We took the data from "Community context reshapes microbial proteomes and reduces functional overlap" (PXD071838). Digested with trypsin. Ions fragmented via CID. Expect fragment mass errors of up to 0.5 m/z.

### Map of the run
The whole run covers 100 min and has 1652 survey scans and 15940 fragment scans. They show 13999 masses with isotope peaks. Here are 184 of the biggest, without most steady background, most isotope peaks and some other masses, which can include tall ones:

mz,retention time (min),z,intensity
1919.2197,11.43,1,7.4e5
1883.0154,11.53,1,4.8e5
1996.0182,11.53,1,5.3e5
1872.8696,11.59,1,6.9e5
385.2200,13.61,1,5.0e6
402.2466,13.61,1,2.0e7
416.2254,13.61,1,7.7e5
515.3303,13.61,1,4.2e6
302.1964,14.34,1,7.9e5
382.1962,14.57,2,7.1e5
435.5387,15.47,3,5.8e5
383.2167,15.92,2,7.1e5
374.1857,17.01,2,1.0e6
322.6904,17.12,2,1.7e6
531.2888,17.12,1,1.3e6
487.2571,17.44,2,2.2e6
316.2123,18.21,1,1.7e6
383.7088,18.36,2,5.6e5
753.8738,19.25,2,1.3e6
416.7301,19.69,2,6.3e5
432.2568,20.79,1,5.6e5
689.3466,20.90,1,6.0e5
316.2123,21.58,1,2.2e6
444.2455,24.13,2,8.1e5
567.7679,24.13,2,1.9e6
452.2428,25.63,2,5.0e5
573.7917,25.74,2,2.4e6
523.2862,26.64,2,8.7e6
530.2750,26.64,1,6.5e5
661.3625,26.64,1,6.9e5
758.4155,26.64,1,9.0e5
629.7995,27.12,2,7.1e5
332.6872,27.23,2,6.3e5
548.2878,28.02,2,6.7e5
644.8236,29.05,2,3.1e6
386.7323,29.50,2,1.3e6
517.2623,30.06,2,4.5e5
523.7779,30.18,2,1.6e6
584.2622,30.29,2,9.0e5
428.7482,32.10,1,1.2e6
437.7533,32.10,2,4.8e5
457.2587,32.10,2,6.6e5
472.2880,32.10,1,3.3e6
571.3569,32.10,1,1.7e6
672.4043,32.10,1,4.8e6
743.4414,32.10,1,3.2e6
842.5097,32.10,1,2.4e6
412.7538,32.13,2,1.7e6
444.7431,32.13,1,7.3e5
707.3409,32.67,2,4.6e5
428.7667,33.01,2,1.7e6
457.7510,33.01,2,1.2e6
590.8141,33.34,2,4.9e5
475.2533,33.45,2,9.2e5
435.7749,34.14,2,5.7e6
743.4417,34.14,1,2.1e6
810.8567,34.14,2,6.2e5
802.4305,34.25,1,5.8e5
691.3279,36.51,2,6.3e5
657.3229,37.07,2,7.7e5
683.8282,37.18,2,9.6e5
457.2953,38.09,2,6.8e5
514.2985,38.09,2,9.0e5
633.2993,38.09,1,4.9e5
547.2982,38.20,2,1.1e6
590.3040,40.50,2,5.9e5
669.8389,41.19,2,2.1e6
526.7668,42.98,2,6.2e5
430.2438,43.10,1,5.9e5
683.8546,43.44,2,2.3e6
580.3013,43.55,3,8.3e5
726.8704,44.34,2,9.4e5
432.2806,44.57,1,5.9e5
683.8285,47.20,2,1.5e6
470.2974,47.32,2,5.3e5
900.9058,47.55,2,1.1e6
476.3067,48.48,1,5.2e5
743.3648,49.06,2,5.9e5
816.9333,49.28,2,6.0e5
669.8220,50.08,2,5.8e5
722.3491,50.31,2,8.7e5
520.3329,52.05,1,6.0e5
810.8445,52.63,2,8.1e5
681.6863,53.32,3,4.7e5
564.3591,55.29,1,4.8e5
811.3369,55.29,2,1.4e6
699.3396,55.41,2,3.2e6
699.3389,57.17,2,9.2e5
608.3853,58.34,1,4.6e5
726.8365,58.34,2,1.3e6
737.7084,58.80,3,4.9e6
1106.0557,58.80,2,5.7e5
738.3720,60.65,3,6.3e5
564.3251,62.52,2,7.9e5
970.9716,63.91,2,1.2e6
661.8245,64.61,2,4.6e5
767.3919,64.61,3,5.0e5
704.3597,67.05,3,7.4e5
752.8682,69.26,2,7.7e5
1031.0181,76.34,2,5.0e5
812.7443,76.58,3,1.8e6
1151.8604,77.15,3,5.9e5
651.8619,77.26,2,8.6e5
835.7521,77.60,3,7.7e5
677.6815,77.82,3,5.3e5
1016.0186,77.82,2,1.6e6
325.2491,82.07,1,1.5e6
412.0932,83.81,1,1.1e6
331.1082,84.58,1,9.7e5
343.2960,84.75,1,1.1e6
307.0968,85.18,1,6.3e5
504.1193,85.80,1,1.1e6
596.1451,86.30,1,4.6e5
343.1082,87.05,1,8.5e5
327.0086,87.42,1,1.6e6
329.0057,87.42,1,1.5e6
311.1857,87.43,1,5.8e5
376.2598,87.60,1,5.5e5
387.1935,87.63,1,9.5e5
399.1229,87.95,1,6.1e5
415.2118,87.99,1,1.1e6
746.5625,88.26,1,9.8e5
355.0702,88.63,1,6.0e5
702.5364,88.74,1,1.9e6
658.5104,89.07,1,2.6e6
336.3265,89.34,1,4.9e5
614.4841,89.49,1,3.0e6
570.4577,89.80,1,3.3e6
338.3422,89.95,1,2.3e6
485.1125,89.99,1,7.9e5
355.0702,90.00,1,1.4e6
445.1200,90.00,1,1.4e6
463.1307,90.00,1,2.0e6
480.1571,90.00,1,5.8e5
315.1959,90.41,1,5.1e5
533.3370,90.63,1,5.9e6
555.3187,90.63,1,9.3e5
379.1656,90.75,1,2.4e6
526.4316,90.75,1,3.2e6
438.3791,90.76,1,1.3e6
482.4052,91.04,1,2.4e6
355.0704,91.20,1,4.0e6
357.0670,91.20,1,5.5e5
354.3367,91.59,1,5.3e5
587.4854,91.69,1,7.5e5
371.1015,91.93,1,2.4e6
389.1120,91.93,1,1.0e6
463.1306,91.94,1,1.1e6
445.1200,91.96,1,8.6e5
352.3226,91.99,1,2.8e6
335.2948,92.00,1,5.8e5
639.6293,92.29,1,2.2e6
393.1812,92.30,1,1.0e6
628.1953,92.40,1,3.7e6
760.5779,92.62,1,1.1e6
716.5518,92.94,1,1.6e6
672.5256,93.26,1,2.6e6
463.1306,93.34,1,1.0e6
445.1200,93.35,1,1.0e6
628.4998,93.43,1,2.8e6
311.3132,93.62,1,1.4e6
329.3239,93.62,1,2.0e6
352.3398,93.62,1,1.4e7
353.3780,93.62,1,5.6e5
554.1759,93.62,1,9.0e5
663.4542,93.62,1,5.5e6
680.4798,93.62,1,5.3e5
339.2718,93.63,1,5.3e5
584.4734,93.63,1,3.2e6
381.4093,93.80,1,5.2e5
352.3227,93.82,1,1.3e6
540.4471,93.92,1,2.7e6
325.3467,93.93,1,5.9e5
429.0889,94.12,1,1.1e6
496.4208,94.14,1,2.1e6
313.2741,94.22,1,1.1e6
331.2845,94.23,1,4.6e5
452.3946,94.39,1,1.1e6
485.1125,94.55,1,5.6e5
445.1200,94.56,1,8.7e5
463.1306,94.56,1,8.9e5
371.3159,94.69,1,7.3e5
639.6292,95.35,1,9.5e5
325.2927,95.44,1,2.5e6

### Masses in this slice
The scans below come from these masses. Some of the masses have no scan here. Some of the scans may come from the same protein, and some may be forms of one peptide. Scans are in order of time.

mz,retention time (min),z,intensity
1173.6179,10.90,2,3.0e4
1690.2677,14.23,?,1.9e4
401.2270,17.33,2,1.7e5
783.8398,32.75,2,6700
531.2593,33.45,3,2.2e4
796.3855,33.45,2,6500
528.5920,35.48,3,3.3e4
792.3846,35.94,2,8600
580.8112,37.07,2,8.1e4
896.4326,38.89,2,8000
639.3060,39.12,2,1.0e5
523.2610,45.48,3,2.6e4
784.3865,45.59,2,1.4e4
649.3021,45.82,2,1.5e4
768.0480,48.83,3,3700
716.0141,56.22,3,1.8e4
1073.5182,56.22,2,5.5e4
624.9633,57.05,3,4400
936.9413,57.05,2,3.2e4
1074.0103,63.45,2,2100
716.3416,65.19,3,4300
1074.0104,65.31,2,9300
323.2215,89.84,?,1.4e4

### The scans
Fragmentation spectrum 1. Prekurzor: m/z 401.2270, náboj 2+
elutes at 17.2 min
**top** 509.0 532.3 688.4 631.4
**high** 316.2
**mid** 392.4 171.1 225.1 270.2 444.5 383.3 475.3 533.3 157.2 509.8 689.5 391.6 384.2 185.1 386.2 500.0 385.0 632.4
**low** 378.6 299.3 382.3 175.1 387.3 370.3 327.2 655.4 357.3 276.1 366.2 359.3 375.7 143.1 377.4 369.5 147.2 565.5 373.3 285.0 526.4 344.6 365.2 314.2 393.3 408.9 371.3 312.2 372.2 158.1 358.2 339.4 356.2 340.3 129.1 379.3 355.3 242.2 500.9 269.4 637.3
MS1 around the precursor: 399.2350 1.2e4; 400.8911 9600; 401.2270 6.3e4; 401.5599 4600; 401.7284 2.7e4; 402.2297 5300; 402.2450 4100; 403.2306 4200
Peak assignments: y2 +EK 276.1 | y4 +AQ 475.3 | y5 +G 532.3 | y6 +V 631.4 | y6 2+ 316.2 | y7 +G 688.4 | b2 +IG 171.1 | b3 +V 270.2 | b4 +G 327.2 | b7 +AQE 655.4 | y3-H2O 386.2 | a2 143.1 | a4 299.3 | a5 370.3 | prec-H2O 2+ 392.4 | y5 isotope 533.3 | y6 isotope 632.4 | y7 isotope 689.5
Peptide call: IGVGAQEK (0.99)

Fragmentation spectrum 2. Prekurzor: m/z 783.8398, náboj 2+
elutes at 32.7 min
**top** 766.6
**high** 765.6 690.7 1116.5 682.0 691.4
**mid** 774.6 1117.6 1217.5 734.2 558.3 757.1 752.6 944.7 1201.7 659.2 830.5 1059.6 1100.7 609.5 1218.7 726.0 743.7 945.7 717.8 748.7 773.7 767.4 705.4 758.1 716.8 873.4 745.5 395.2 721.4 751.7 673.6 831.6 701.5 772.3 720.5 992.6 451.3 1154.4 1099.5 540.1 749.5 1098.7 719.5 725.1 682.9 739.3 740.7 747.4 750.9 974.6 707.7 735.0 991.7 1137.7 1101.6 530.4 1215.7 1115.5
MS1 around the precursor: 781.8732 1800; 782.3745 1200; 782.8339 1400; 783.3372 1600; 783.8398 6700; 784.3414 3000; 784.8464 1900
Peak assignments: y3 +TM[Oxidation]K 395.2 | y4 +Y 558.3 | y5 +T 659.2 | y7 +GN 830.5 | y8 +N 944.7 | y9 +D 1059.6 | y9 2+ 530.4 | y10 +G 1116.5 | y11 +T 1217.5 | y11 2+ 609.5 | y12 2+ +Y 690.7 | b4 451.3 | y10-NH3 1099.5 | y12-H2O 2+ 682.0 | b7-H2O 719.5 | b7-NH3 720.5 | b10-NH3 992.6 | y7 isotope 831.6 | y10 isotope 1117.6 | y11 isotope 1218.7
Peptide call: VSYTGDNGNTYTM[Oxidation]K (0.99)

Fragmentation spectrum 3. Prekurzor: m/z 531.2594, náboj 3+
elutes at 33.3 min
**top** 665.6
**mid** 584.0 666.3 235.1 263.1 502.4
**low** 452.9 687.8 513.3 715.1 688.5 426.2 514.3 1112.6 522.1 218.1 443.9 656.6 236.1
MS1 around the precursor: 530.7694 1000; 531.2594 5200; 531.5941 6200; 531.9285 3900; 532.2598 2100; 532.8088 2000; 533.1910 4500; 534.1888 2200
Peak assignments: y2 +AK 218.1 | y9 2+ 452.9 | y10 2+ +V 502.4 | y11 2+ +Y 584.0 | y12 2+ +Y 665.6 | y13 2+ +V 715.1 | b2 +YV 263.1 | b3 +Y 426.2 | b12 2+ 687.8 | a2 235.1
Peptide call: YVYYVSPDGSKDAK (0.90)

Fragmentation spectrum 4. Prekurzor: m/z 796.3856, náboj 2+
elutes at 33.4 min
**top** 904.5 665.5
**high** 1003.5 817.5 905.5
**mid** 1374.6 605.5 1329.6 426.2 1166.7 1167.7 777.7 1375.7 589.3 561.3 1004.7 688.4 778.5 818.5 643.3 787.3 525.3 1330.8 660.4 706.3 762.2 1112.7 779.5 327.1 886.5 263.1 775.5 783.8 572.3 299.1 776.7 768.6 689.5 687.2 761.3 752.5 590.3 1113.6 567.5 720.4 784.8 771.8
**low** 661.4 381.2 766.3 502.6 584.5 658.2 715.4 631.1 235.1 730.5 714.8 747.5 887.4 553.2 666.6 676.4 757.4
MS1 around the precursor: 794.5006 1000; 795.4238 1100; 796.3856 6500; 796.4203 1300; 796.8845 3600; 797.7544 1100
Same neutral mass as scan 3, in a different charge state and at about the same time. Recurring here: that scan's b2, b3 and y12 2+.
Peak assignments: y6 605.5 | y7 +D 720.4 | y8 +P 817.5 | y9 +S 904.5 | y10 +V 1003.5 | y11 +Y 1166.7 | y12 +Y 1329.6 | y12 2+ 665.5 | b2 +YV 263.1 | b3 +Y 426.2 | b4 +Y 589.3 | b5 +V 688.4 | b6 +S 775.5 | b12 1374.6 | y9-H2O 886.5 | b4-NH3 572.3 | b6-H2O 757.4 | a2 235.1 | a4 561.3 | a5 660.4 | a6 747.5 | prec-H2O 2+ 787.3 | b4 isotope 590.3 | b5 isotope 689.5 | y8 isotope 818.5 | y9 isotope 905.5 | y10 isotope 1004.7 | y11 isotope 1167.7 | y12 isotope 1330.8 | b12 isotope 1375.7
Peptide call: YVYYVSPDGSKDAK (0.99)

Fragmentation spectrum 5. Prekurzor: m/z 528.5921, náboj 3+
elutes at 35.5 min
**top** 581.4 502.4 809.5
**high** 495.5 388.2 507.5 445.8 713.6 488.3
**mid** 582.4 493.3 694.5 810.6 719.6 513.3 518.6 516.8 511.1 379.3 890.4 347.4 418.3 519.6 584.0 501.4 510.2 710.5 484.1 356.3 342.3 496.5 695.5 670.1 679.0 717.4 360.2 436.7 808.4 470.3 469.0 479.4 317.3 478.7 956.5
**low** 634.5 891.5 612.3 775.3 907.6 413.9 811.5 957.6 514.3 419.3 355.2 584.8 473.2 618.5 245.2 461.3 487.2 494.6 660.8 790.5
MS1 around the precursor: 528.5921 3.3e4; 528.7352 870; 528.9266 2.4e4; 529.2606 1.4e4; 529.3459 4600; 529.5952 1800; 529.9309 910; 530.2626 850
Peak assignments: y3 +AVK 317.3 | y4 +T 418.3 | y5 +Y 581.4 | y6 +I 694.5 | y7 +D 809.5 | y8 +M[Oxidation] 956.5 | y12 2+ 713.6 | b7 775.3 | b7 2+ 388.2 | b8 +D 890.4 | b8 2+ 445.8 | b9 2+ +I 502.4 | b10 2+ +Y 584.0 | b11 2+ +T 634.5 | b13 2+ +AV 719.6 | y9-H2O 2+ 518.6 | b5-H2O 513.3 | b7-H2O 2+ 379.3 | b9-H2O 2+ 493.3 | b13-H2O 2+ 710.5 | y4 isotope 419.3 | y5 isotope 582.4 | y6 isotope 695.5 | y7 isotope 810.6 | b8 isotope 891.5 | y8 isotope 957.6
Peptide call: GTKEDPM[Oxidation]DIYTAVK (0.99)

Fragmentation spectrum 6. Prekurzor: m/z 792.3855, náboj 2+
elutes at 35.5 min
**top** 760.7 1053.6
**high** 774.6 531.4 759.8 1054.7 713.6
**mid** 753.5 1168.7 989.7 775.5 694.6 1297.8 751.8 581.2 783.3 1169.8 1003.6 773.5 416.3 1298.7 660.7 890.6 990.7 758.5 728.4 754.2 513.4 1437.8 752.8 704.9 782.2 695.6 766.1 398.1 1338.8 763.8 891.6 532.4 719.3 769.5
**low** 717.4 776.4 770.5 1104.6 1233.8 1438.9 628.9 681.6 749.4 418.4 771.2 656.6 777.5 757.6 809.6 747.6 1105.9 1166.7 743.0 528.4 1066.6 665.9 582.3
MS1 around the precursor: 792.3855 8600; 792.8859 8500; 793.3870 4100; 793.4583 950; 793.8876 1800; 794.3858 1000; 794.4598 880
The same neutral mass as scan 5, in a different charge state and at about the same time. The peaks in common include scan 5's b7, b8, y4, y6, y7 and y12 2+.
Peak assignments: y4 418.4 | y6 +IY 694.6 | y7 +D 809.6 | y9 +PM[Oxidation] 1053.6 | y10 +D 1168.7 | y11 +E 1297.8 | y12 2+ +K 713.6 | b4 416.3 | b5 +D 531.4 | b7 +PM[Oxidation] 775.5 | b8 +D 890.6 | b9 +I 1003.6 | b10 +Y 1166.7 | b12 +TA 1338.8 | b13 +V 1437.8 | b5-H2O 513.4 | b7-NH3 758.5 | prec-H2O 2+ 783.3 | b5 isotope 532.4 | y6 isotope 695.6 | b7 isotope 776.4 | b8 isotope 891.6 | y9 isotope 1054.7 | y10 isotope 1169.8 | y11 isotope 1298.7 | b13 isotope 1438.9
Peptide call: GTKEDPM[Oxidation]DIYTAVK (0.99)

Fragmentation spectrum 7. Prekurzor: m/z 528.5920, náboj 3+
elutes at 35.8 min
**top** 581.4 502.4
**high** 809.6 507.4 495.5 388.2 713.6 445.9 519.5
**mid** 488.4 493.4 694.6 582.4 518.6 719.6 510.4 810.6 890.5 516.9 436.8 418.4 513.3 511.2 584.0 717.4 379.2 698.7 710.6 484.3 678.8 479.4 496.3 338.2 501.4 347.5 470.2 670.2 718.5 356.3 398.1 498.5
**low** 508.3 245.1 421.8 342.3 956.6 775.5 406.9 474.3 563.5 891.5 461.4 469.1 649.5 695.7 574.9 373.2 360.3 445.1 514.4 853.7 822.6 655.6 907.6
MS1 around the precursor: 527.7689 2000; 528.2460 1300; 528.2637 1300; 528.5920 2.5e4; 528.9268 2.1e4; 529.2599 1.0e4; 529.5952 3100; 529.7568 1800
Same precursor as scan 5 and at about the same time. Recurring here: scan 5's b10 2+, b13 2+, y4, y5, y6, y7, y8 and y12 2+.
Peak assignments: y4 418.4 | y5 +Y 581.4 | y6 +I 694.6 | y7 +D 809.6 | y8 +M[Oxidation] 956.6 | y11 2+ +EDP 649.5 | y12 2+ +K 713.6 | b7 775.5 | b7 2+ 388.2 | b8 +D 890.5 | b8 2+ 445.9 | b9 2+ +I 502.4 | b10 2+ +Y 584.0 | b13 2+ +TAV 719.6 | y5-H2O 563.5 | y9-H2O 2+ 518.6 | b5-H2O 513.3 | b7-H2O 2+ 379.2 | b8-H2O 2+ 436.8 | b9-H2O 2+ 493.4 | y5 isotope 582.4 | y6 isotope 695.7 | y7 isotope 810.6 | b8 isotope 891.5
Peptide call: GTKEDPM[Oxidation]DIYTAVK (0.99)

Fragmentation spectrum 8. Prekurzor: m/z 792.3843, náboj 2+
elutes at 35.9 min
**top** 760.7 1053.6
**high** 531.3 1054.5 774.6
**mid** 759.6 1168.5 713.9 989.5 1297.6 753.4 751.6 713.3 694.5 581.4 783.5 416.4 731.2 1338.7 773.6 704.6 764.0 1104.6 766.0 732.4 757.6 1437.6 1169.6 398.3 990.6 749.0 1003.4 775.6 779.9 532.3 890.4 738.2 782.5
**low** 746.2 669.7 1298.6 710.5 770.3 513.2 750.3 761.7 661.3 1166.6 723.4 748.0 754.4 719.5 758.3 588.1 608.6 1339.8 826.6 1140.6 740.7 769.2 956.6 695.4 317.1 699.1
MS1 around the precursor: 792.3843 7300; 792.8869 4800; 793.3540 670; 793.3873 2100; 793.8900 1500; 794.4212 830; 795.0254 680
Same neutral mass as scan 7, in a different charge state and at about the same time. The peaks in common include that scan's b8, y5, y6, y8 and y12 2+.
Peak assignments: y3 +AVK 317.1 | y5 +YT 581.4 | y6 +I 694.5 | y8 +M[Oxidation]D 956.6 | y9 +P 1053.6 | y10 +D 1168.5 | y11 +E 1297.6 | y12 2+ +K 713.3 | y13 2+ +T 764.0 | b4 416.4 | b5 +D 531.3 | b8 +PM[Oxidation]D 890.4 | b9 +I 1003.4 | b10 +Y 1166.6 | b12 +TA 1338.7 | b13 +V 1437.6 | b4-H2O 398.3 | b5-H2O 513.2 | b7-NH3 758.3 | prec-H2O 2+ 783.5 | b5 isotope 532.3 | y6 isotope 695.4 | y9 isotope 1054.5 | y10 isotope 1169.6 | y11 isotope 1298.6 | b12 isotope 1339.8
Peptide call: GTKEDPM[Oxidation]DIYTAVK (0.99)

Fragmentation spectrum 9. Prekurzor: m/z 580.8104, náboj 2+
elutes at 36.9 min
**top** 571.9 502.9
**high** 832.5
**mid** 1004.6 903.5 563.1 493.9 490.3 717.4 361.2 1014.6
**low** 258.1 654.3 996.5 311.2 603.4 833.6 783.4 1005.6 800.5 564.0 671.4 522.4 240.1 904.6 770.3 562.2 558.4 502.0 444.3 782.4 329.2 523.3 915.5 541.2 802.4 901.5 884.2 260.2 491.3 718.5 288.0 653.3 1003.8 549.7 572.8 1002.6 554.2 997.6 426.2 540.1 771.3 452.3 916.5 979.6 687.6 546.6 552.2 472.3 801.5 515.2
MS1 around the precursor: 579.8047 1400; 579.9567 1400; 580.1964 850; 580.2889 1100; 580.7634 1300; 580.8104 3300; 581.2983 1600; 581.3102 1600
Peak assignments: y3 +TIK 361.2 | y4 +E 490.3 | y5 +L 603.4 | y6 +N 717.4 | y7 +D 832.5 | y8 +A 903.5 | y9 +T 1004.6 | y9 2+ 502.9 | b3 +GVT 258.1 | b4 +A 329.2 | b5 +D 444.3 | b6 +N 558.4 | b7 +L 671.4 | b8 +E 800.5 | b9 +T 901.5 | b10 +I 1014.6 | y9-H2O 2+ 493.9 | b3-H2O 240.1 | b4-H2O 311.2 | b6-NH3 541.2 | b7-NH3 654.3 | b8-H2O 782.4 | b8-NH3 783.4 | b10-H2O 996.5 | prec-H2O 2+ 571.9 | y4 isotope 491.3 | y6 isotope 718.5 | b8 isotope 801.5 | y7 isotope 833.6 | y8 isotope 904.6 | y9 isotope 1005.6
Peptide call: GVTADNLETIK (0.99)

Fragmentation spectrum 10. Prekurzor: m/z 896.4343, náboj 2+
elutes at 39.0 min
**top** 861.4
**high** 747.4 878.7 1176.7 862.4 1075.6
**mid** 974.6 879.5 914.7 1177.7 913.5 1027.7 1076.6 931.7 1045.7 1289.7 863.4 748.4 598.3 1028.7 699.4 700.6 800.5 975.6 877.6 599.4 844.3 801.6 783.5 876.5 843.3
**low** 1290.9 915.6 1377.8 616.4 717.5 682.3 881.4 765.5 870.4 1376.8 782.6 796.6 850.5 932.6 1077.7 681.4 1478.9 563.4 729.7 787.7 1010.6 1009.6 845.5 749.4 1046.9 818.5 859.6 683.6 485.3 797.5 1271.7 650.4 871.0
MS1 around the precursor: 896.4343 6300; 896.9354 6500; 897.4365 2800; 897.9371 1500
Peak assignments: y5 563.4 | y6 +S 650.4 | y7 +P 747.4 | y8 +N 861.4 | y9 +I 974.6 | y10 +T 1075.6 | y11 +T 1176.7 | y12 +L 1289.7 | y13 +S 1376.8 | y15 2+ +NT 796.6 | b6 616.4 | b7 +T 717.5 | b8 +T 818.5 | b9 +I 931.7 | b10 +N 1045.7 | y8-NH3 844.3 | y12-H2O 1271.7 | b5-H2O 485.3 | b6-H2O 598.3 | b7-H2O 699.4 | b8-H2O 800.5 | b9-H2O 913.5 | b9-NH3 914.7 | b10-H2O 1027.7 | y7 isotope 748.4 | y8-NH3 isotope 845.5 | y8 isotope 862.4 | b9-NH3 isotope 915.6 | b9 isotope 932.6 | y9 isotope 975.6 | b10-H2O isotope 1028.7 | b10 isotope 1046.9 | y10 isotope 1076.6 | y11 isotope 1177.7
Peptide call: VTNTSLTTINPSDDDAK (0.99)

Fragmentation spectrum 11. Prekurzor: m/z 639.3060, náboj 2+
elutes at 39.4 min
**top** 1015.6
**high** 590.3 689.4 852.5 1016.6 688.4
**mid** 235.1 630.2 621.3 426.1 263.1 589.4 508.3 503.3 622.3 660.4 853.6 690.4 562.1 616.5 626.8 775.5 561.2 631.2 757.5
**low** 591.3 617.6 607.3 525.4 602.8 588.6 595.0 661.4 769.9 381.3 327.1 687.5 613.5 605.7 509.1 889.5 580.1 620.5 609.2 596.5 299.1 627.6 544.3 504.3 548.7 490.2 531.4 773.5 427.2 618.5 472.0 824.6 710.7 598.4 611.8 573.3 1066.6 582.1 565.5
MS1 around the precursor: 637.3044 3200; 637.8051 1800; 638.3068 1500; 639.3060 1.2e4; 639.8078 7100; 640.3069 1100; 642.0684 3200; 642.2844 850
Against scan 3, the neutral mass is about 314.16 Da lighter. Shared peaks include that scan's b2 and b3. Shifted by that mass, divided by the ion's charge: that scan's y12 2+ to 508.3 (y9 2+ here).
Peak assignments: y5 503.3 | y6 +S 590.3 | y7 +V 689.4 | y8 +Y 852.5 | y9 +Y 1015.6 | y9 2+ 508.3 | b2 +YV 263.1 | b3 +Y 426.1 | b4 +Y 589.4 | b5 +V 688.4 | b6 +S 775.5 | y6-NH3 573.3 | b6-H2O 757.5 | a2 235.1 | a5 660.4 | prec-H2O 2+ 630.2 | b3 isotope 427.2 | y5 isotope 504.3 | y6 isotope 591.3 | y7 isotope 690.4 | y8 isotope 853.6 | y9 isotope 1016.6
Peptide call: YVYYVSPDGSK (0.99)

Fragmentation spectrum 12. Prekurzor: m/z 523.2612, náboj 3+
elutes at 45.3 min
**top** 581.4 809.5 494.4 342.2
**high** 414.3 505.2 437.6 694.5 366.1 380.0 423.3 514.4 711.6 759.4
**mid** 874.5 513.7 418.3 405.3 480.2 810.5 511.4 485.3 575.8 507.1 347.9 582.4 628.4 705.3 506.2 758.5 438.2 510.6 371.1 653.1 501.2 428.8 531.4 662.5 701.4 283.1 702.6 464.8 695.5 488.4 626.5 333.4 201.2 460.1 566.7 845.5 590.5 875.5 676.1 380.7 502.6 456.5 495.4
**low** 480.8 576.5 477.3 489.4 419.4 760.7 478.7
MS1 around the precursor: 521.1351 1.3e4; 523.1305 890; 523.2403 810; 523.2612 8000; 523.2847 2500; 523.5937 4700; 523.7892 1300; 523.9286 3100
Relative to scan 8, this peptide measures about 15.99 Da lighter. Shared peaks include scan 8's b5, y5 and y6. Shifted by that mass, divided by the ion's charge: that scan's b8 to 874.5, y12 2+ to 705.3.
Peak assignments: y4 418.3 | y5 +Y 581.4 | y6 +I 694.5 | y6 2+ 347.9 | y7 +D 809.5 | y7 2+ 405.3 | y12 2+ 705.3 | b5 531.4 | b6 +P 628.4 | b7 +M 759.4 | b7 2+ 380.0 | b8 +D 874.5 | b8 2+ 437.6 | b9 2+ +I 494.4 | b10 2+ +Y 575.8 | b11 2+ +T 626.5 | b13 2+ +AV 711.6 | b8-H2O 2+ 428.8 | b9-H2O 2+ 485.3 | b12-H2O 2+ 653.1 | y4 isotope 419.4 | y5 isotope 582.4 | y6 isotope 695.5 | y7 isotope 810.5 | b8 isotope 875.5
Peptide call: GTKEDPMDIYTAVK (0.99)

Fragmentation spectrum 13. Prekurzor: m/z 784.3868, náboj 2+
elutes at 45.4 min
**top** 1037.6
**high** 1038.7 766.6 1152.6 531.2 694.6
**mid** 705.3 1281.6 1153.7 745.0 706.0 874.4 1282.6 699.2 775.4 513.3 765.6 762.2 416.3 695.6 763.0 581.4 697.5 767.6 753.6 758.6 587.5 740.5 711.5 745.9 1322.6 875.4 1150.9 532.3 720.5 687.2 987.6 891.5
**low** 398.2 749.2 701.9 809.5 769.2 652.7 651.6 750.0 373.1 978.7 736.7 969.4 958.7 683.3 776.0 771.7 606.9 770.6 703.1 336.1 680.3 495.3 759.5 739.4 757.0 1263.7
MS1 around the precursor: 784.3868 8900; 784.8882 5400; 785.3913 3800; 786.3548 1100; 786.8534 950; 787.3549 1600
The same neutral mass as scan 12, at another charge and at about the same time. The peaks in common include scan 12's b5, b8, y5, y6, y7 and y12 2+.
Peak assignments: y5 581.4 | y6 +I 694.6 | y7 +D 809.5 | y9 +PM 1037.6 | y10 +D 1152.6 | y11 +E 1281.6 | y12 2+ +K 705.3 | b4 416.3 | b5 +D 531.2 | b8 +PMD 874.4 | b9 +I 987.6 | b12 +YTA 1322.6 | y11-H2O 1263.7 | b4-H2O 398.2 | b5-H2O 513.3 | b9-H2O 969.4 | prec-H2O 2+ 775.4 | b5 isotope 532.3 | y6 isotope 695.6 | b8 isotope 875.4 | y9 isotope 1038.7 | y10 isotope 1153.7 | y11 isotope 1282.6
Peptide call: GTKEDPMDIYTAVK (0.99)

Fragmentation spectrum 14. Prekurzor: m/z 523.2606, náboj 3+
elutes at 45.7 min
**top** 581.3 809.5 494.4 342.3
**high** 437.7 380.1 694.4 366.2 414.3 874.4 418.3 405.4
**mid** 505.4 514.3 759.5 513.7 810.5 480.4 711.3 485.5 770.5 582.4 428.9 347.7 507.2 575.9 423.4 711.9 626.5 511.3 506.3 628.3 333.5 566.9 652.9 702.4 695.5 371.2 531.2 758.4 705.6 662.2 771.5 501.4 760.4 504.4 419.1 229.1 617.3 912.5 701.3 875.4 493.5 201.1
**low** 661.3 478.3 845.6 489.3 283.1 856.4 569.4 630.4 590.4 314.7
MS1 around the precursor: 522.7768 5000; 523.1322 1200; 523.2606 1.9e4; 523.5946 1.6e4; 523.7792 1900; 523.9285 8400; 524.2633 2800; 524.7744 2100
Same neutral mass as scan 13, at another charge and at about the same time. Recurring here: that scan's b5, b8, y5, y6 and y7.
Peak assignments: y4 418.3 | y5 +Y 581.3 | y6 +I 694.4 | y7 +D 809.5 | y7 2+ 405.4 | b5 531.2 | b6 +P 628.3 | b6 2+ 314.7 | b7 +M 759.5 | b7 2+ 380.1 | b8 +D 874.4 | b8 2+ 437.7 | b9 2+ +I 494.4 | b10 2+ +Y 575.9 | b11 2+ +T 626.5 | b13 2+ +AV 711.3 | y2-NH3 229.1 | b5-NH3 514.3 | b8-H2O 856.4 | b8-H2O 2+ 428.9 | b10-H2O 2+ 566.9 | b11-H2O 2+ 617.3 | b12-H2O 2+ 652.9 | b13-H2O 2+ 702.4 | y4 isotope 419.1 | y5 isotope 582.4 | y6 isotope 695.5 | b7 isotope 760.4 | y7 isotope 810.5 | b8 isotope 875.4
Peptide call: GTKEDPMDIYTAVK (0.99)

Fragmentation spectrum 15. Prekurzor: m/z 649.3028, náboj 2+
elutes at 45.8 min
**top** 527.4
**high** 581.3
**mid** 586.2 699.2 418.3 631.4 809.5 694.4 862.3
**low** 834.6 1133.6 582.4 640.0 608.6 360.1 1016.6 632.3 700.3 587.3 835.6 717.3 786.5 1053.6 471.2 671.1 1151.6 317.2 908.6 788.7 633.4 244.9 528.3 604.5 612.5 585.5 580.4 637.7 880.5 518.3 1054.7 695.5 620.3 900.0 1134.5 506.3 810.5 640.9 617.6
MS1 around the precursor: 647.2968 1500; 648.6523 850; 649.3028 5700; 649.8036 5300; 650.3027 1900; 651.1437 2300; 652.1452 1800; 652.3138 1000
Relative to scan 8, this peptide measures about 286.16 Da lighter. Shared peaks include that scan's y3, y5, y6 and y9. Moved by the same mass: scan 8's b9 to 717.3 (b6 here).
Peak assignments: y3 +AVK 317.2 | y4 +T 418.3 | y5 +Y 581.3 | y6 +I 694.4 | y7 +D 809.5 | y9 +PM[Oxidation] 1053.6 | y9 2+ 527.4 | b6 717.3 | b4-H2O 471.2 | b5-H2O 586.2 | b6-H2O 699.2 | b7-H2O 862.3 | b10-H2O 1133.6 | y5 isotope 582.4 | b5-H2O isotope 587.3 | y6 isotope 695.5 | b6-H2O isotope 700.3 | y7 isotope 810.5 | y9 isotope 1054.7 | b10-H2O isotope 1134.5
Peptide call: EDPM[Oxidation]DIYTAVK (0.99)

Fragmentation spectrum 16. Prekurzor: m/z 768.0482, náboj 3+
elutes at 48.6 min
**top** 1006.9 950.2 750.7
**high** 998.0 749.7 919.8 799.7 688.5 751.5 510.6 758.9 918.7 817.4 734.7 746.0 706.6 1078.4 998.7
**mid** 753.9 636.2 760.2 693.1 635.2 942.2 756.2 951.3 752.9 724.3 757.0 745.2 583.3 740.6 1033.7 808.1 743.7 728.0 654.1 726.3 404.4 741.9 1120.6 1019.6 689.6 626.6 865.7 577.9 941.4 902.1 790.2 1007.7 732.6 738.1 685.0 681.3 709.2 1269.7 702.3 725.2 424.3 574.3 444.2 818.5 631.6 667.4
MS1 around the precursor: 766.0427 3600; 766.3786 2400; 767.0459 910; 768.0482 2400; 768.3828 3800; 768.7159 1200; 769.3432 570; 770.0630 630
Peak assignments: y4 404.4 | y6 +NI 631.6 | y7 +G 688.5 | y8 +E 817.4 | y10 +DT 1033.7 | y11 +S 1120.6 | y14 2+ +LTY 749.7 | b6 706.6 | b9 +VLT 1019.6 | b9 2+ 510.6 | b11 +YS 1269.7 | b13 2+ +DT 743.7 | b14 2+ +E 808.1 | b17 2+ +GNI 950.2 | b18 2+ +I 1006.9 | b11-H2O 2+ 626.6 | b12 2+ or y13 2+ 693.1 | y9 or b8 918.7 | y7 isotope 689.6 | y8 isotope 818.5
Peptide call: RNNTGYVLTYSDTEGNIIGSK (0.99)

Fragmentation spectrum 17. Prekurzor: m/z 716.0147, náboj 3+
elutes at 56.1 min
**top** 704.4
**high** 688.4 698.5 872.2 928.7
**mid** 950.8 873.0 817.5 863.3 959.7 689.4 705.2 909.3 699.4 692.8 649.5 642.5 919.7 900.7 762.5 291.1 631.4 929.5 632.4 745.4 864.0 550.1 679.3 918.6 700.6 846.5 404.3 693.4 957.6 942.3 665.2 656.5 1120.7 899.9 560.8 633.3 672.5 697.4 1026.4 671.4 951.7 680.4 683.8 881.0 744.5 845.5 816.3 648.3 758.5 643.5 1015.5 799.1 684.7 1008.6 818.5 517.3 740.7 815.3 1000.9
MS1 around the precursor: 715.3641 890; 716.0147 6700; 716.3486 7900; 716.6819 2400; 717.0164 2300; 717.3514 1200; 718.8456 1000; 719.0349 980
Compared with scan 16, this peptide measures about 156.10 Da lighter. Shared peaks include scan 16's y4, y6, y7, y8 and y11. Moved by the same mass, divided by the ion's charge: that scan's b6 to 550.1 (b5 here), b17 2+ to 872.2 (b16 2+ here), b18 2+ to 928.7 (b17 2+ here).
Peak assignments: y3 +GSK 291.1 | y4 +I 404.3 | y6 +NI 631.4 | y7 +G 688.4 | y8 +E 817.5 | y9 +T 918.6 | y11 +SD 1120.7 | y11 2+ 560.8 | y12 2+ +Y 642.5 | y13 2+ +T 692.8 | y15 2+ +VL 799.1 | y17 2+ +GY 909.3 | y18 2+ +T 959.7 | b5 550.1 | b6 +V 649.5 | b7 +L 762.5 | b9 +TY 1026.4 | b14 2+ 758.5 | b16 2+ +NI 872.2 | b17 2+ +I 928.7 | y7-NH3 671.4 | y10-H2O 1015.5 | b7-H2O 744.5 | b7-NH3 745.4 | b8-H2O 845.5 | b9-H2O 1008.6 | b17-H2O 2+ 919.7 | b8 or b16-H2O 2+ 863.3 | y7 isotope 689.4 | y8 isotope 818.5
Peptide call: NNTGYVLTYSDTEGNIIGSK (0.99)

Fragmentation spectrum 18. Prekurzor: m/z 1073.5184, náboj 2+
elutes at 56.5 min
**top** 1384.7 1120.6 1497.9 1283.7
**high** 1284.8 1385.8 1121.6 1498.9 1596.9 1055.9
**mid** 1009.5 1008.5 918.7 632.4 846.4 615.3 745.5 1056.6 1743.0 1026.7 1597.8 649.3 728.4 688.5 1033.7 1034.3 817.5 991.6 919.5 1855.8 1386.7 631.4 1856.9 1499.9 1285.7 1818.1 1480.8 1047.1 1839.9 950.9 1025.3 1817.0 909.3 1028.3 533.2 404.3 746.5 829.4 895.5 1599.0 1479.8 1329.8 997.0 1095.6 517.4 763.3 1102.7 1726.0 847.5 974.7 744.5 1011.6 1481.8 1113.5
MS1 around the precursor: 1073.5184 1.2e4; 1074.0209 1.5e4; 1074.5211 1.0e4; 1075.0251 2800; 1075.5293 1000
Same neutral mass as scan 17, in a different charge state and at about the same time. Recurring here: scan 17's b6, b9, y4, y7, y8, y9, y11 and y17 2+.
Peak assignments: y4 404.3 | y7 +GNI 688.5 | y8 +E 817.5 | y9 +T 918.7 | y10 +D 1033.7 | y11 +S 1120.6 | y12 +Y 1283.7 | y13 +T 1384.7 | y14 +L 1497.9 | y15 +V 1596.9 | y17 +GY 1817.0 | y17 2+ 909.3 | b6 649.3 | b9 +LTY 1026.7 | b10 +S 1113.5 | b12 +DT 1329.8 | b17 1855.8 | y11-H2O 1102.7 | y14-H2O 1479.8 | y14-NH3 1480.8 | b5-NH3 533.2 | b6-NH3 632.4 | b7-H2O 744.5 | b7-NH3 745.5 | b8-NH3 846.4 | b9-H2O 1008.5 | b9-NH3 1009.5 | b10-H2O 1095.6 | b16-NH3 1726.0 | y6 or b6-H2O 631.4 | b16 or y16-NH3 1743.0 | b7-NH3 isotope 746.5 | b8-NH3 isotope 847.5 | y9 isotope 919.5 | y11 isotope 1121.6 | y12 isotope 1284.8 | y13 isotope 1385.8 | y14-NH3 isotope 1481.8 | y14 isotope 1498.9 | y15 isotope 1597.8 | y17 isotope 1818.1 | b17 isotope 1856.9
Peptide call: NNTGYVLTYSDTEGNIIGSK (0.99)

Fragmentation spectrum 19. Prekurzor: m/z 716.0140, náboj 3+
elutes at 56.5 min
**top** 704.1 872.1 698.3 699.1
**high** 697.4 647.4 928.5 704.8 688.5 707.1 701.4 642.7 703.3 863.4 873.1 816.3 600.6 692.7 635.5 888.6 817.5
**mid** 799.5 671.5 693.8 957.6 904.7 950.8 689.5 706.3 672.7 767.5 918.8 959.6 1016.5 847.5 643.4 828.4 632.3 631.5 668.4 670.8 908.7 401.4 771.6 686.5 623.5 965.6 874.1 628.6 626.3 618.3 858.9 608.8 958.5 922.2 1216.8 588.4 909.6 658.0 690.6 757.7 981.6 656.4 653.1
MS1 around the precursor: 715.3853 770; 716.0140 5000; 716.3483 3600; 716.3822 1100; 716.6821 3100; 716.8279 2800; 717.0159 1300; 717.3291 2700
The same precursor as scan 17 and at about the same time. Recurring here: that scan's b16 2+, b17 2+, y6, y7, y12 2+, y13 2+ and y18 2+.
Peak assignments: y6 631.5 | y7 +G 688.5 | y12 2+ 642.7 | y13 2+ +T 692.7 | y18 2+ 959.6 | b8 863.4 | b16 2+ 872.1 | b17 2+ +I 928.5 | b6-NH3 632.3 | b12-H2O 2+ 656.4 | y19 2+ or y10-NH3 1016.5 | y7 isotope 689.5
Peptide call: NNTGYVLTYSDTEGNIIGSK (0.90)

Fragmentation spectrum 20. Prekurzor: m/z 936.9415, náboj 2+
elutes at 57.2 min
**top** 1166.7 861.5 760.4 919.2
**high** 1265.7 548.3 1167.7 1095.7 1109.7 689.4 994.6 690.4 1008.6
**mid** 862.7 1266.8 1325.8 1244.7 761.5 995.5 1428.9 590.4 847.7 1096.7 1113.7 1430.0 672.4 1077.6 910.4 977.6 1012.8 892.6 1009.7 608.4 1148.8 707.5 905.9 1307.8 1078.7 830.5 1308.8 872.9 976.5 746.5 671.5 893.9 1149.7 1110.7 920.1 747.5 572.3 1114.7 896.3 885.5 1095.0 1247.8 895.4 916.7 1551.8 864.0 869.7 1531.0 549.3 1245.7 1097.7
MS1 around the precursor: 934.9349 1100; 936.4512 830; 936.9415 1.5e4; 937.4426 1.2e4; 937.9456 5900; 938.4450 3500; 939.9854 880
Peak assignments: y4 548.3 | y6 +PD 760.4 | y7 +T 861.5 | y8 +F 1008.6 | y9 +T 1109.7 | y10 +G 1166.7 | y11 +V 1265.7 | y12 +Y 1428.9 | b6 608.4 | b7 +V 707.5 | b11 1113.7 | b13 +PD 1325.8 | b15 +PE 1551.8 | y11-H2O 1247.8 | y15-H2O 2+ 864.0 | b6-H2O 590.4 | b7-H2O 689.4 | b8-H2O 746.5 | b10-H2O 994.6 | b11-H2O 1095.7 | b13-H2O 1307.8 | y4 isotope 549.3 | y6 isotope 761.5 | y7 isotope 862.7 | y8 isotope 1009.7 | b11-H2O isotope 1096.7 | y9 isotope 1110.7 | b11 isotope 1114.7 | y10 isotope 1167.7 | y11 isotope 1266.8 | b13-H2O isotope 1308.8 | y12 isotope 1430.0
Peptide call: AGTNTYVGTFTPDPEFR (0.99)

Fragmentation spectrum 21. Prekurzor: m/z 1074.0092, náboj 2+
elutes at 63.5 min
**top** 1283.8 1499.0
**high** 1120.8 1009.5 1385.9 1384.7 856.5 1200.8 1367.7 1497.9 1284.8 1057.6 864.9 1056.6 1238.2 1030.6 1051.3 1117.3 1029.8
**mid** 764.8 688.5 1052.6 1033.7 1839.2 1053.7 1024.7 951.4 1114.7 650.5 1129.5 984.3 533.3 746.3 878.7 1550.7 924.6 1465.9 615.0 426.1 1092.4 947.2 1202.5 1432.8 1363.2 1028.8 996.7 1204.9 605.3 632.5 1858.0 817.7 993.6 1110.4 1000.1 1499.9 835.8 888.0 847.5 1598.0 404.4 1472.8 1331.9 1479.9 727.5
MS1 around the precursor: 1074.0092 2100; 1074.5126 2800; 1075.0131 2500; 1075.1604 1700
Peak assignments: y4 404.4 | y7 +GNI 688.5 | y8 +E 817.7 | y10 +DT 1033.7 | y11 +S 1120.8 | y12 +Y 1283.8 | y13 +T 1384.7 | y14 +L 1497.9 | b6 650.5 | b10 1114.7 | y13-NH3 1367.7 | y14-H2O 1479.9 | b5-H2O 533.3 | b6-H2O 632.5 | b8-NH3 847.5 | b9-H2O 1009.5 | y12 isotope 1284.8
Peptide call: NN[Deamidated]TGYVLTYSDTEGNIIGSK (0.45); or N[Deamidated]NTGYVLTYSDTEGNIIGSK (0.35); or something else (0.20)
Same sequence; the site is what is uncertain.

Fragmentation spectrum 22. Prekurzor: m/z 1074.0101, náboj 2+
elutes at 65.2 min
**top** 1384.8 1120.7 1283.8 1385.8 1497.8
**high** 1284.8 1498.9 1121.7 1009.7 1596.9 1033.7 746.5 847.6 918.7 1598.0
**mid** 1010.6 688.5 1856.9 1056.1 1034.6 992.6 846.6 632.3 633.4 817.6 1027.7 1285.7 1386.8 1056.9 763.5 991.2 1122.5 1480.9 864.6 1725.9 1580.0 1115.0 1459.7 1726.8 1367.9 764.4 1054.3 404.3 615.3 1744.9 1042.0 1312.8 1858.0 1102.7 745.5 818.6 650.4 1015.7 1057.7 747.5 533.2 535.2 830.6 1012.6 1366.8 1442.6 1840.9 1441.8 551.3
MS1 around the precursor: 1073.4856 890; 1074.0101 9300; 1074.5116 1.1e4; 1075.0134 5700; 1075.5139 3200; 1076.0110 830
Compared with scan 17, the neutral mass is about 0.98 Da heavier. Shared peaks include that scan's y4, y7, y8, y9 and y11.
Peak assignments: y4 404.3 | y7 +GNI 688.5 | y8 +E 817.6 | y9 +T 918.7 | y10 +D 1033.7 | y11 +S 1120.7 | y12 +Y 1283.8 | y13 +T 1384.8 | y14 +L 1497.8 | y15 +V 1596.9 | b5 551.3 | b6 +V 650.4 | b7 +L 763.5 | b8 +T 864.6 | b9 +Y 1027.7 | b13 1459.7 | b17 1856.9 | y10-H2O 1015.7 | y11-H2O 1102.7 | y13-H2O 1366.8 | y14-NH3 1480.9 | y15-NH3 1580.0 | b7-H2O 745.5 | b7-NH3 746.5 | b8-H2O 846.6 | b8-NH3 847.6 | b9-H2O 1009.7 | b12-H2O 1312.8 | b13-H2O 1441.8 | b13-NH3 1442.6 | b16-H2O 1725.9 | b7-NH3 isotope 747.5 | y8 isotope 818.6 | y10 isotope 1034.6 | y11 isotope 1121.7 | y12 isotope 1284.8 | y13 isotope 1385.8 | y14 isotope 1498.9 | y15 isotope 1598.0 | b16-H2O isotope 1726.8 | b17 isotope 1858.0
Peptide call: NN[Deamidated]TGYVLTYSDTEGNIIGSK (0.55); or N[Deamidated]NTGYVLTYSDTEGNIIGSK (0.40)
Same sequence; the site is what is uncertain.

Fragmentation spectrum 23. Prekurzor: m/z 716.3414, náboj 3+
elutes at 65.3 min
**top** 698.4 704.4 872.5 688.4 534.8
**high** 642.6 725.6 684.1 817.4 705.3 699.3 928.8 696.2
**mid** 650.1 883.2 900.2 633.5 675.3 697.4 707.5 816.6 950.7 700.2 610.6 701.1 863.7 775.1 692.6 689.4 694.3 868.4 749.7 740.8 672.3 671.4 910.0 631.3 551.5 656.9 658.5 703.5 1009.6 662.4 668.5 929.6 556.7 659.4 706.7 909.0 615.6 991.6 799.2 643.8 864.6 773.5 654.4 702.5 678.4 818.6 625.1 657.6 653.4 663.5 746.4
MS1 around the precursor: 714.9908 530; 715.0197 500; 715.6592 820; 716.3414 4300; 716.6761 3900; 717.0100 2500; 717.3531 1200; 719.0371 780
Peak assignments: y6 631.3 | y7 +G 688.4 | y8 +E 817.4 | y12 2+ 642.6 | y17 2+ 909.0 | b6 650.1 | b16 2+ 872.5 | y7 isotope 689.4 | y8 isotope 818.6
Peptide call: NN[Deamidated]TGYVLTYSDTEGNIIGSK (0.40); or N[Deamidated]NTGYVLTYSDTEGNIIGSK (0.40); or something else (0.20)
Same sequence; the site is what is uncertain.

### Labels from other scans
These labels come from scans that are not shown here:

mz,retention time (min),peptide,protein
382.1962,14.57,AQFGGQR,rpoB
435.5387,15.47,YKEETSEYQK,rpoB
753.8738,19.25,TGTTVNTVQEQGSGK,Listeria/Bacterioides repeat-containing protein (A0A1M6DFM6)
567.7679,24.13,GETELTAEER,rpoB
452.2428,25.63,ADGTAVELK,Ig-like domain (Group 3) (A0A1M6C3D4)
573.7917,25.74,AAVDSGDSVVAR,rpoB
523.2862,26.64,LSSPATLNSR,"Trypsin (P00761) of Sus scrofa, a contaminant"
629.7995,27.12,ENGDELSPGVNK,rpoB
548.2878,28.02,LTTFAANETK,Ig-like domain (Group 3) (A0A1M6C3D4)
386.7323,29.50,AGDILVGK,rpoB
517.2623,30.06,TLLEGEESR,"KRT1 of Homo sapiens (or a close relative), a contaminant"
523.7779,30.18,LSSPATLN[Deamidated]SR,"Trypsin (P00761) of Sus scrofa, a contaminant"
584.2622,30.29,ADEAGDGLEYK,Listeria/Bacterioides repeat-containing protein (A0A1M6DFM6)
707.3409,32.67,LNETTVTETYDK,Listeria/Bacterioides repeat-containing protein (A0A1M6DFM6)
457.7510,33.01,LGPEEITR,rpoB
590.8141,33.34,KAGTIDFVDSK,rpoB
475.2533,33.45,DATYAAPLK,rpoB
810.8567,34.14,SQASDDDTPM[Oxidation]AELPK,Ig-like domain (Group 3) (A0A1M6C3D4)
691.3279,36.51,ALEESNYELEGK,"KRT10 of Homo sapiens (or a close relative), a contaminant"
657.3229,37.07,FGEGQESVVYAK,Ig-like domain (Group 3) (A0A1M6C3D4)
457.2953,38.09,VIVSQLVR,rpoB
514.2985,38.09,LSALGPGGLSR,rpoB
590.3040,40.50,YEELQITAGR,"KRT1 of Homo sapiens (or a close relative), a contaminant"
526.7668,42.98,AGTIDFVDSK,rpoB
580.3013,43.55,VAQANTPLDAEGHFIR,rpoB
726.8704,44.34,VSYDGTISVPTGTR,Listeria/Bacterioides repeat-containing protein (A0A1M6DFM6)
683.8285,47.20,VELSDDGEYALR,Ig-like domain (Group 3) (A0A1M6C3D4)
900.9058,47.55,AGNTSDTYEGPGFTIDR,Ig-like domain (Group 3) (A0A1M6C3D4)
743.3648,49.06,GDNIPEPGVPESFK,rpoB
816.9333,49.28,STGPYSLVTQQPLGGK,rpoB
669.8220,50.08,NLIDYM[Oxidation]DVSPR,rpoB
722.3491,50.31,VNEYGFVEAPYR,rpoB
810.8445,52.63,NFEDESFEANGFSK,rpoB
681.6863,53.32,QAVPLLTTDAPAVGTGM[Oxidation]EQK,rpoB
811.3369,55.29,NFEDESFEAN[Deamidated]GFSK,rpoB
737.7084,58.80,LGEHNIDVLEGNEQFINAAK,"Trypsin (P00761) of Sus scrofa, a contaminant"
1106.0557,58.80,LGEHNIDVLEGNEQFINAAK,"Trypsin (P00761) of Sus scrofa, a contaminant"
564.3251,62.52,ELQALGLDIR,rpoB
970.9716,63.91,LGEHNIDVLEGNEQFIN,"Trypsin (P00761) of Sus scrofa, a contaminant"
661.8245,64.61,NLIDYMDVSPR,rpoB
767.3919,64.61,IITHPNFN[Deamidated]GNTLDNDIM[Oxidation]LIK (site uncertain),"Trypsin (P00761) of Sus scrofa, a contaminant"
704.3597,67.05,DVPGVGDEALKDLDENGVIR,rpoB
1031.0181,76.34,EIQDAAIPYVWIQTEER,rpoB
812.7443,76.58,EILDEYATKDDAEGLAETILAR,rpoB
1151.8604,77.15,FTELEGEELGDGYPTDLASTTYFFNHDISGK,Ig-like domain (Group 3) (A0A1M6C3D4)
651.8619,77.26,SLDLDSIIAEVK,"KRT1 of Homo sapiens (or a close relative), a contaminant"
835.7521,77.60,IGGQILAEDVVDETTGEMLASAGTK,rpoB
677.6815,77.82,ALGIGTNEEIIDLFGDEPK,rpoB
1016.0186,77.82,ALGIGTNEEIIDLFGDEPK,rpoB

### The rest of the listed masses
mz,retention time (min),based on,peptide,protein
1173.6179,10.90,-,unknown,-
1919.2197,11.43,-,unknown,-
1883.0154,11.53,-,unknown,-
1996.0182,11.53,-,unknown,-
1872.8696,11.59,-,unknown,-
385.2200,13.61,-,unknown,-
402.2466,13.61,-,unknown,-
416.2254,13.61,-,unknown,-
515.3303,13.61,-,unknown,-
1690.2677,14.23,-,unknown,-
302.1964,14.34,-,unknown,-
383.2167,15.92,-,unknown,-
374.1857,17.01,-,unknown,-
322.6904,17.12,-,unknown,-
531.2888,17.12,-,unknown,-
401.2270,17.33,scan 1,IGVGAQEK,Putative cell wall binding repeat-containing protein (A0A1M6G673)
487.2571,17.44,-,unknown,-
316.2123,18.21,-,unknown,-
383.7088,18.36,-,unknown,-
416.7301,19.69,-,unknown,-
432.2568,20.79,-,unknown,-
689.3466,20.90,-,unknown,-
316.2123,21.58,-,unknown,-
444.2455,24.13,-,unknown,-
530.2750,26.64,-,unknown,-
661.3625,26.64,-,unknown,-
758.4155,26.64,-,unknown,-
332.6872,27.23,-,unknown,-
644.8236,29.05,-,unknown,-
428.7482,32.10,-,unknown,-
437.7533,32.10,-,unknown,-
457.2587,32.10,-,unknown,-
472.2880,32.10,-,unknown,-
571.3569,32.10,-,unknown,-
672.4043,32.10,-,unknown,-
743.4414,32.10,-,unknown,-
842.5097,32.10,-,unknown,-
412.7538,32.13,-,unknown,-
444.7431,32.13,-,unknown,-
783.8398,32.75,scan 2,VSYTGDNGNTYTM[Oxidation]K,Putative cell wall binding repeat-containing protein (A0A1M6G673)
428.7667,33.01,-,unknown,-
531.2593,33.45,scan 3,YVYYVSPDGSKDAK,Putative cell wall binding repeat-containing protein (A0A1M6G673)
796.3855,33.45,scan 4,YVYYVSPDGSKDAK,Putative cell wall binding repeat-containing protein (A0A1M6G673)
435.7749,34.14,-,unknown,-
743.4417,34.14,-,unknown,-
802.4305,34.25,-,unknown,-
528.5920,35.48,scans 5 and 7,GTKEDPM[Oxidation]DIYTAVK,Putative cell wall binding repeat-containing protein (A0A1M6G673)
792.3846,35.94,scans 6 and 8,GTKEDPM[Oxidation]DIYTAVK,Putative cell wall binding repeat-containing protein (A0A1M6G673)
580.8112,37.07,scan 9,GVTADNLETIK,Putative cell wall binding repeat-containing protein (A0A1M6G673)
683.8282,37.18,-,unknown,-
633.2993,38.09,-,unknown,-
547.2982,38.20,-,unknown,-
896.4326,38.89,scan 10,VTNTSLTTINPSDDDAK,Putative cell wall binding repeat-containing protein (A0A1M6G673)
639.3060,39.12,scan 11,YVYYVSPDGSK,Putative cell wall binding repeat-containing protein (A0A1M6G673)
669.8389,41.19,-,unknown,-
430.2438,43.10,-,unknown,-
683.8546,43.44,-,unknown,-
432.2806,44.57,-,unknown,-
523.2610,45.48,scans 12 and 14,GTKEDPMDIYTAVK,Putative cell wall binding repeat-containing protein (A0A1M6G673)
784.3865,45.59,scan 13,GTKEDPMDIYTAVK,Putative cell wall binding repeat-containing protein (A0A1M6G673)
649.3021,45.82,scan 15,EDPM[Oxidation]DIYTAVK,Putative cell wall binding repeat-containing protein (A0A1M6G673)
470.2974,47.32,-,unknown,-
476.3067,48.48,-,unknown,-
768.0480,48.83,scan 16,RNNTGYVLTYSDTEGNIIGSK,Putative cell wall binding repeat-containing protein (A0A1M6G673)
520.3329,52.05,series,"likely an ethoxylated polymer, one of a series 44.026 Da apart in neutral mass",-
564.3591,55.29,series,"likely an ethoxylated polymer, one of a series 44.026 Da apart in neutral mass",-
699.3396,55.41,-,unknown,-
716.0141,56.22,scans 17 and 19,NNTGYVLTYSDTEGNIIGSK,Putative cell wall binding repeat-containing protein (A0A1M6G673)
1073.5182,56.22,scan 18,NNTGYVLTYSDTEGNIIGSK,Putative cell wall binding repeat-containing protein (A0A1M6G673)
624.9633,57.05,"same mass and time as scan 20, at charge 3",AGTNTYVGTFTPDPEFR,Putative cell wall binding repeat-containing protein (A0A1M6G673)
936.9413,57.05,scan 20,AGTNTYVGTFTPDPEFR,Putative cell wall binding repeat-containing protein (A0A1M6G673)
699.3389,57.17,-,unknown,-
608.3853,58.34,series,"likely an ethoxylated polymer, one of a series 44.026 Da apart in neutral mass",-
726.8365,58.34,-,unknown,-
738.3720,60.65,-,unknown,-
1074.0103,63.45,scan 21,NN[Deamidated]TGYVLTYSDTEGNIIGSK (only a guess),"Putative cell wall binding repeat-containing protein (A0A1M6G673), if the peptide is right"
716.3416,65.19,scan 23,NN[Deamidated]TGYVLTYSDTEGNIIGSK (only a guess),"Putative cell wall binding repeat-containing protein (A0A1M6G673), if the peptide is right"
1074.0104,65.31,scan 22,NN[Deamidated]TGYVLTYSDTEGNIIGSK (site uncertain),Putative cell wall binding repeat-containing protein (A0A1M6G673)
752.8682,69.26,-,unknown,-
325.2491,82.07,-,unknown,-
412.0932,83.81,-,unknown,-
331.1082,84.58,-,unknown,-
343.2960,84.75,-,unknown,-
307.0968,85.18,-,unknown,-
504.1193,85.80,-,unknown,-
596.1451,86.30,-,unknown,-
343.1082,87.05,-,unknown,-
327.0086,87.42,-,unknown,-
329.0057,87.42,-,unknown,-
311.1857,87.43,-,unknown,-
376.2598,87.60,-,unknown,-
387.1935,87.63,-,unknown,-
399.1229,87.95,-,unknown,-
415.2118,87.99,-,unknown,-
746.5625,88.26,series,"likely an ethoxylated polymer, one of a series 44.026 Da apart in neutral mass",-
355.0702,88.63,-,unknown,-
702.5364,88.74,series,"likely an ethoxylated polymer, one of a series 44.026 Da apart in neutral mass",-
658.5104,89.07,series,"likely an ethoxylated polymer, one of a series 44.026 Da apart in neutral mass",-
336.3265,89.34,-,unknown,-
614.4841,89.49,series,"likely an ethoxylated polymer, one of a series 44.026 Da apart in neutral mass",-
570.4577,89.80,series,"likely an ethoxylated polymer, one of a series 44.026 Da apart in neutral mass",-
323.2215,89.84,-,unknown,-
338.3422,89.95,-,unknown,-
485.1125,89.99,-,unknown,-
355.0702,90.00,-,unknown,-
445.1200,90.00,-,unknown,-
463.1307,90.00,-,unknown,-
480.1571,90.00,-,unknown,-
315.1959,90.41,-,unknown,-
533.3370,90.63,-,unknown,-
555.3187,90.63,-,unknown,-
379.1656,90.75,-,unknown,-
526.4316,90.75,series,"likely an ethoxylated polymer, one of a series 44.026 Da apart in neutral mass",-
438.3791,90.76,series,"likely an ethoxylated polymer, one of a series 44.026 Da apart in neutral mass",-
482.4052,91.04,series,"likely an ethoxylated polymer, one of a series 44.026 Da apart in neutral mass",-
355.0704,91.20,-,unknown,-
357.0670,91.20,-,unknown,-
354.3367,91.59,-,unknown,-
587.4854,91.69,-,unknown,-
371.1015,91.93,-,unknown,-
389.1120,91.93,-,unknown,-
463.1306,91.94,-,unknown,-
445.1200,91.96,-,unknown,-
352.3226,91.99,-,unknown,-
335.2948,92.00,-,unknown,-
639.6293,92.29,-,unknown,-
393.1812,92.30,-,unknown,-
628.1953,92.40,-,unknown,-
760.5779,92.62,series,"likely an ethoxylated polymer, one of a series 44.026 Da apart in neutral mass",-
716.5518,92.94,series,"likely an ethoxylated polymer, one of a series 44.026 Da apart in neutral mass",-
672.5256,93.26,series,"likely an ethoxylated polymer, one of a series 44.026 Da apart in neutral mass",-
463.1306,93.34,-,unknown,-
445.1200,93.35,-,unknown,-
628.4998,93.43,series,"likely an ethoxylated polymer, one of a series 44.026 Da apart in neutral mass",-
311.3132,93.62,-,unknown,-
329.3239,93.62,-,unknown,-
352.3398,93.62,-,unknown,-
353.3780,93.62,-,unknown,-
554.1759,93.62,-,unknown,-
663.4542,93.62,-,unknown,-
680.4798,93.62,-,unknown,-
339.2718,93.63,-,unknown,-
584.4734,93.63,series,"likely an ethoxylated polymer, one of a series 44.026 Da apart in neutral mass",-
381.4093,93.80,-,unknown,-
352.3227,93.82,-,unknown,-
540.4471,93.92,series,"likely an ethoxylated polymer, one of a series 44.026 Da apart in neutral mass",-
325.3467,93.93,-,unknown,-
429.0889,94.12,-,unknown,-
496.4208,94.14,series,"likely an ethoxylated polymer, one of a series 44.026 Da apart in neutral mass",-
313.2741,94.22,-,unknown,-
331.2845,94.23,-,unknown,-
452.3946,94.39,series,"likely an ethoxylated polymer, one of a series 44.026 Da apart in neutral mass",-
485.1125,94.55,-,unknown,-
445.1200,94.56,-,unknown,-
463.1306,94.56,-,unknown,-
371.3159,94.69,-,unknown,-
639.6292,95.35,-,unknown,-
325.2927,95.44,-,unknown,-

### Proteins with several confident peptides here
- Scans 1, 2, 3, 4, 5, 6, 7, 8, 9, 10, 11, 12, 13, 14, 15, 16, 17, 18, 19, 20 and 22: 11 peptides of Putative cell wall binding repeat-containing protein (SAMN02745229_04032, A0A1M6G673, Butyrivibrio fibrisolvens). These scans cover residues 1155-1176, 1178-1188, 1244-1264, 1297-1313, 1380-1396 and 1423-1450 of its 2089 residues. Scans 21 and 23 may belong here too.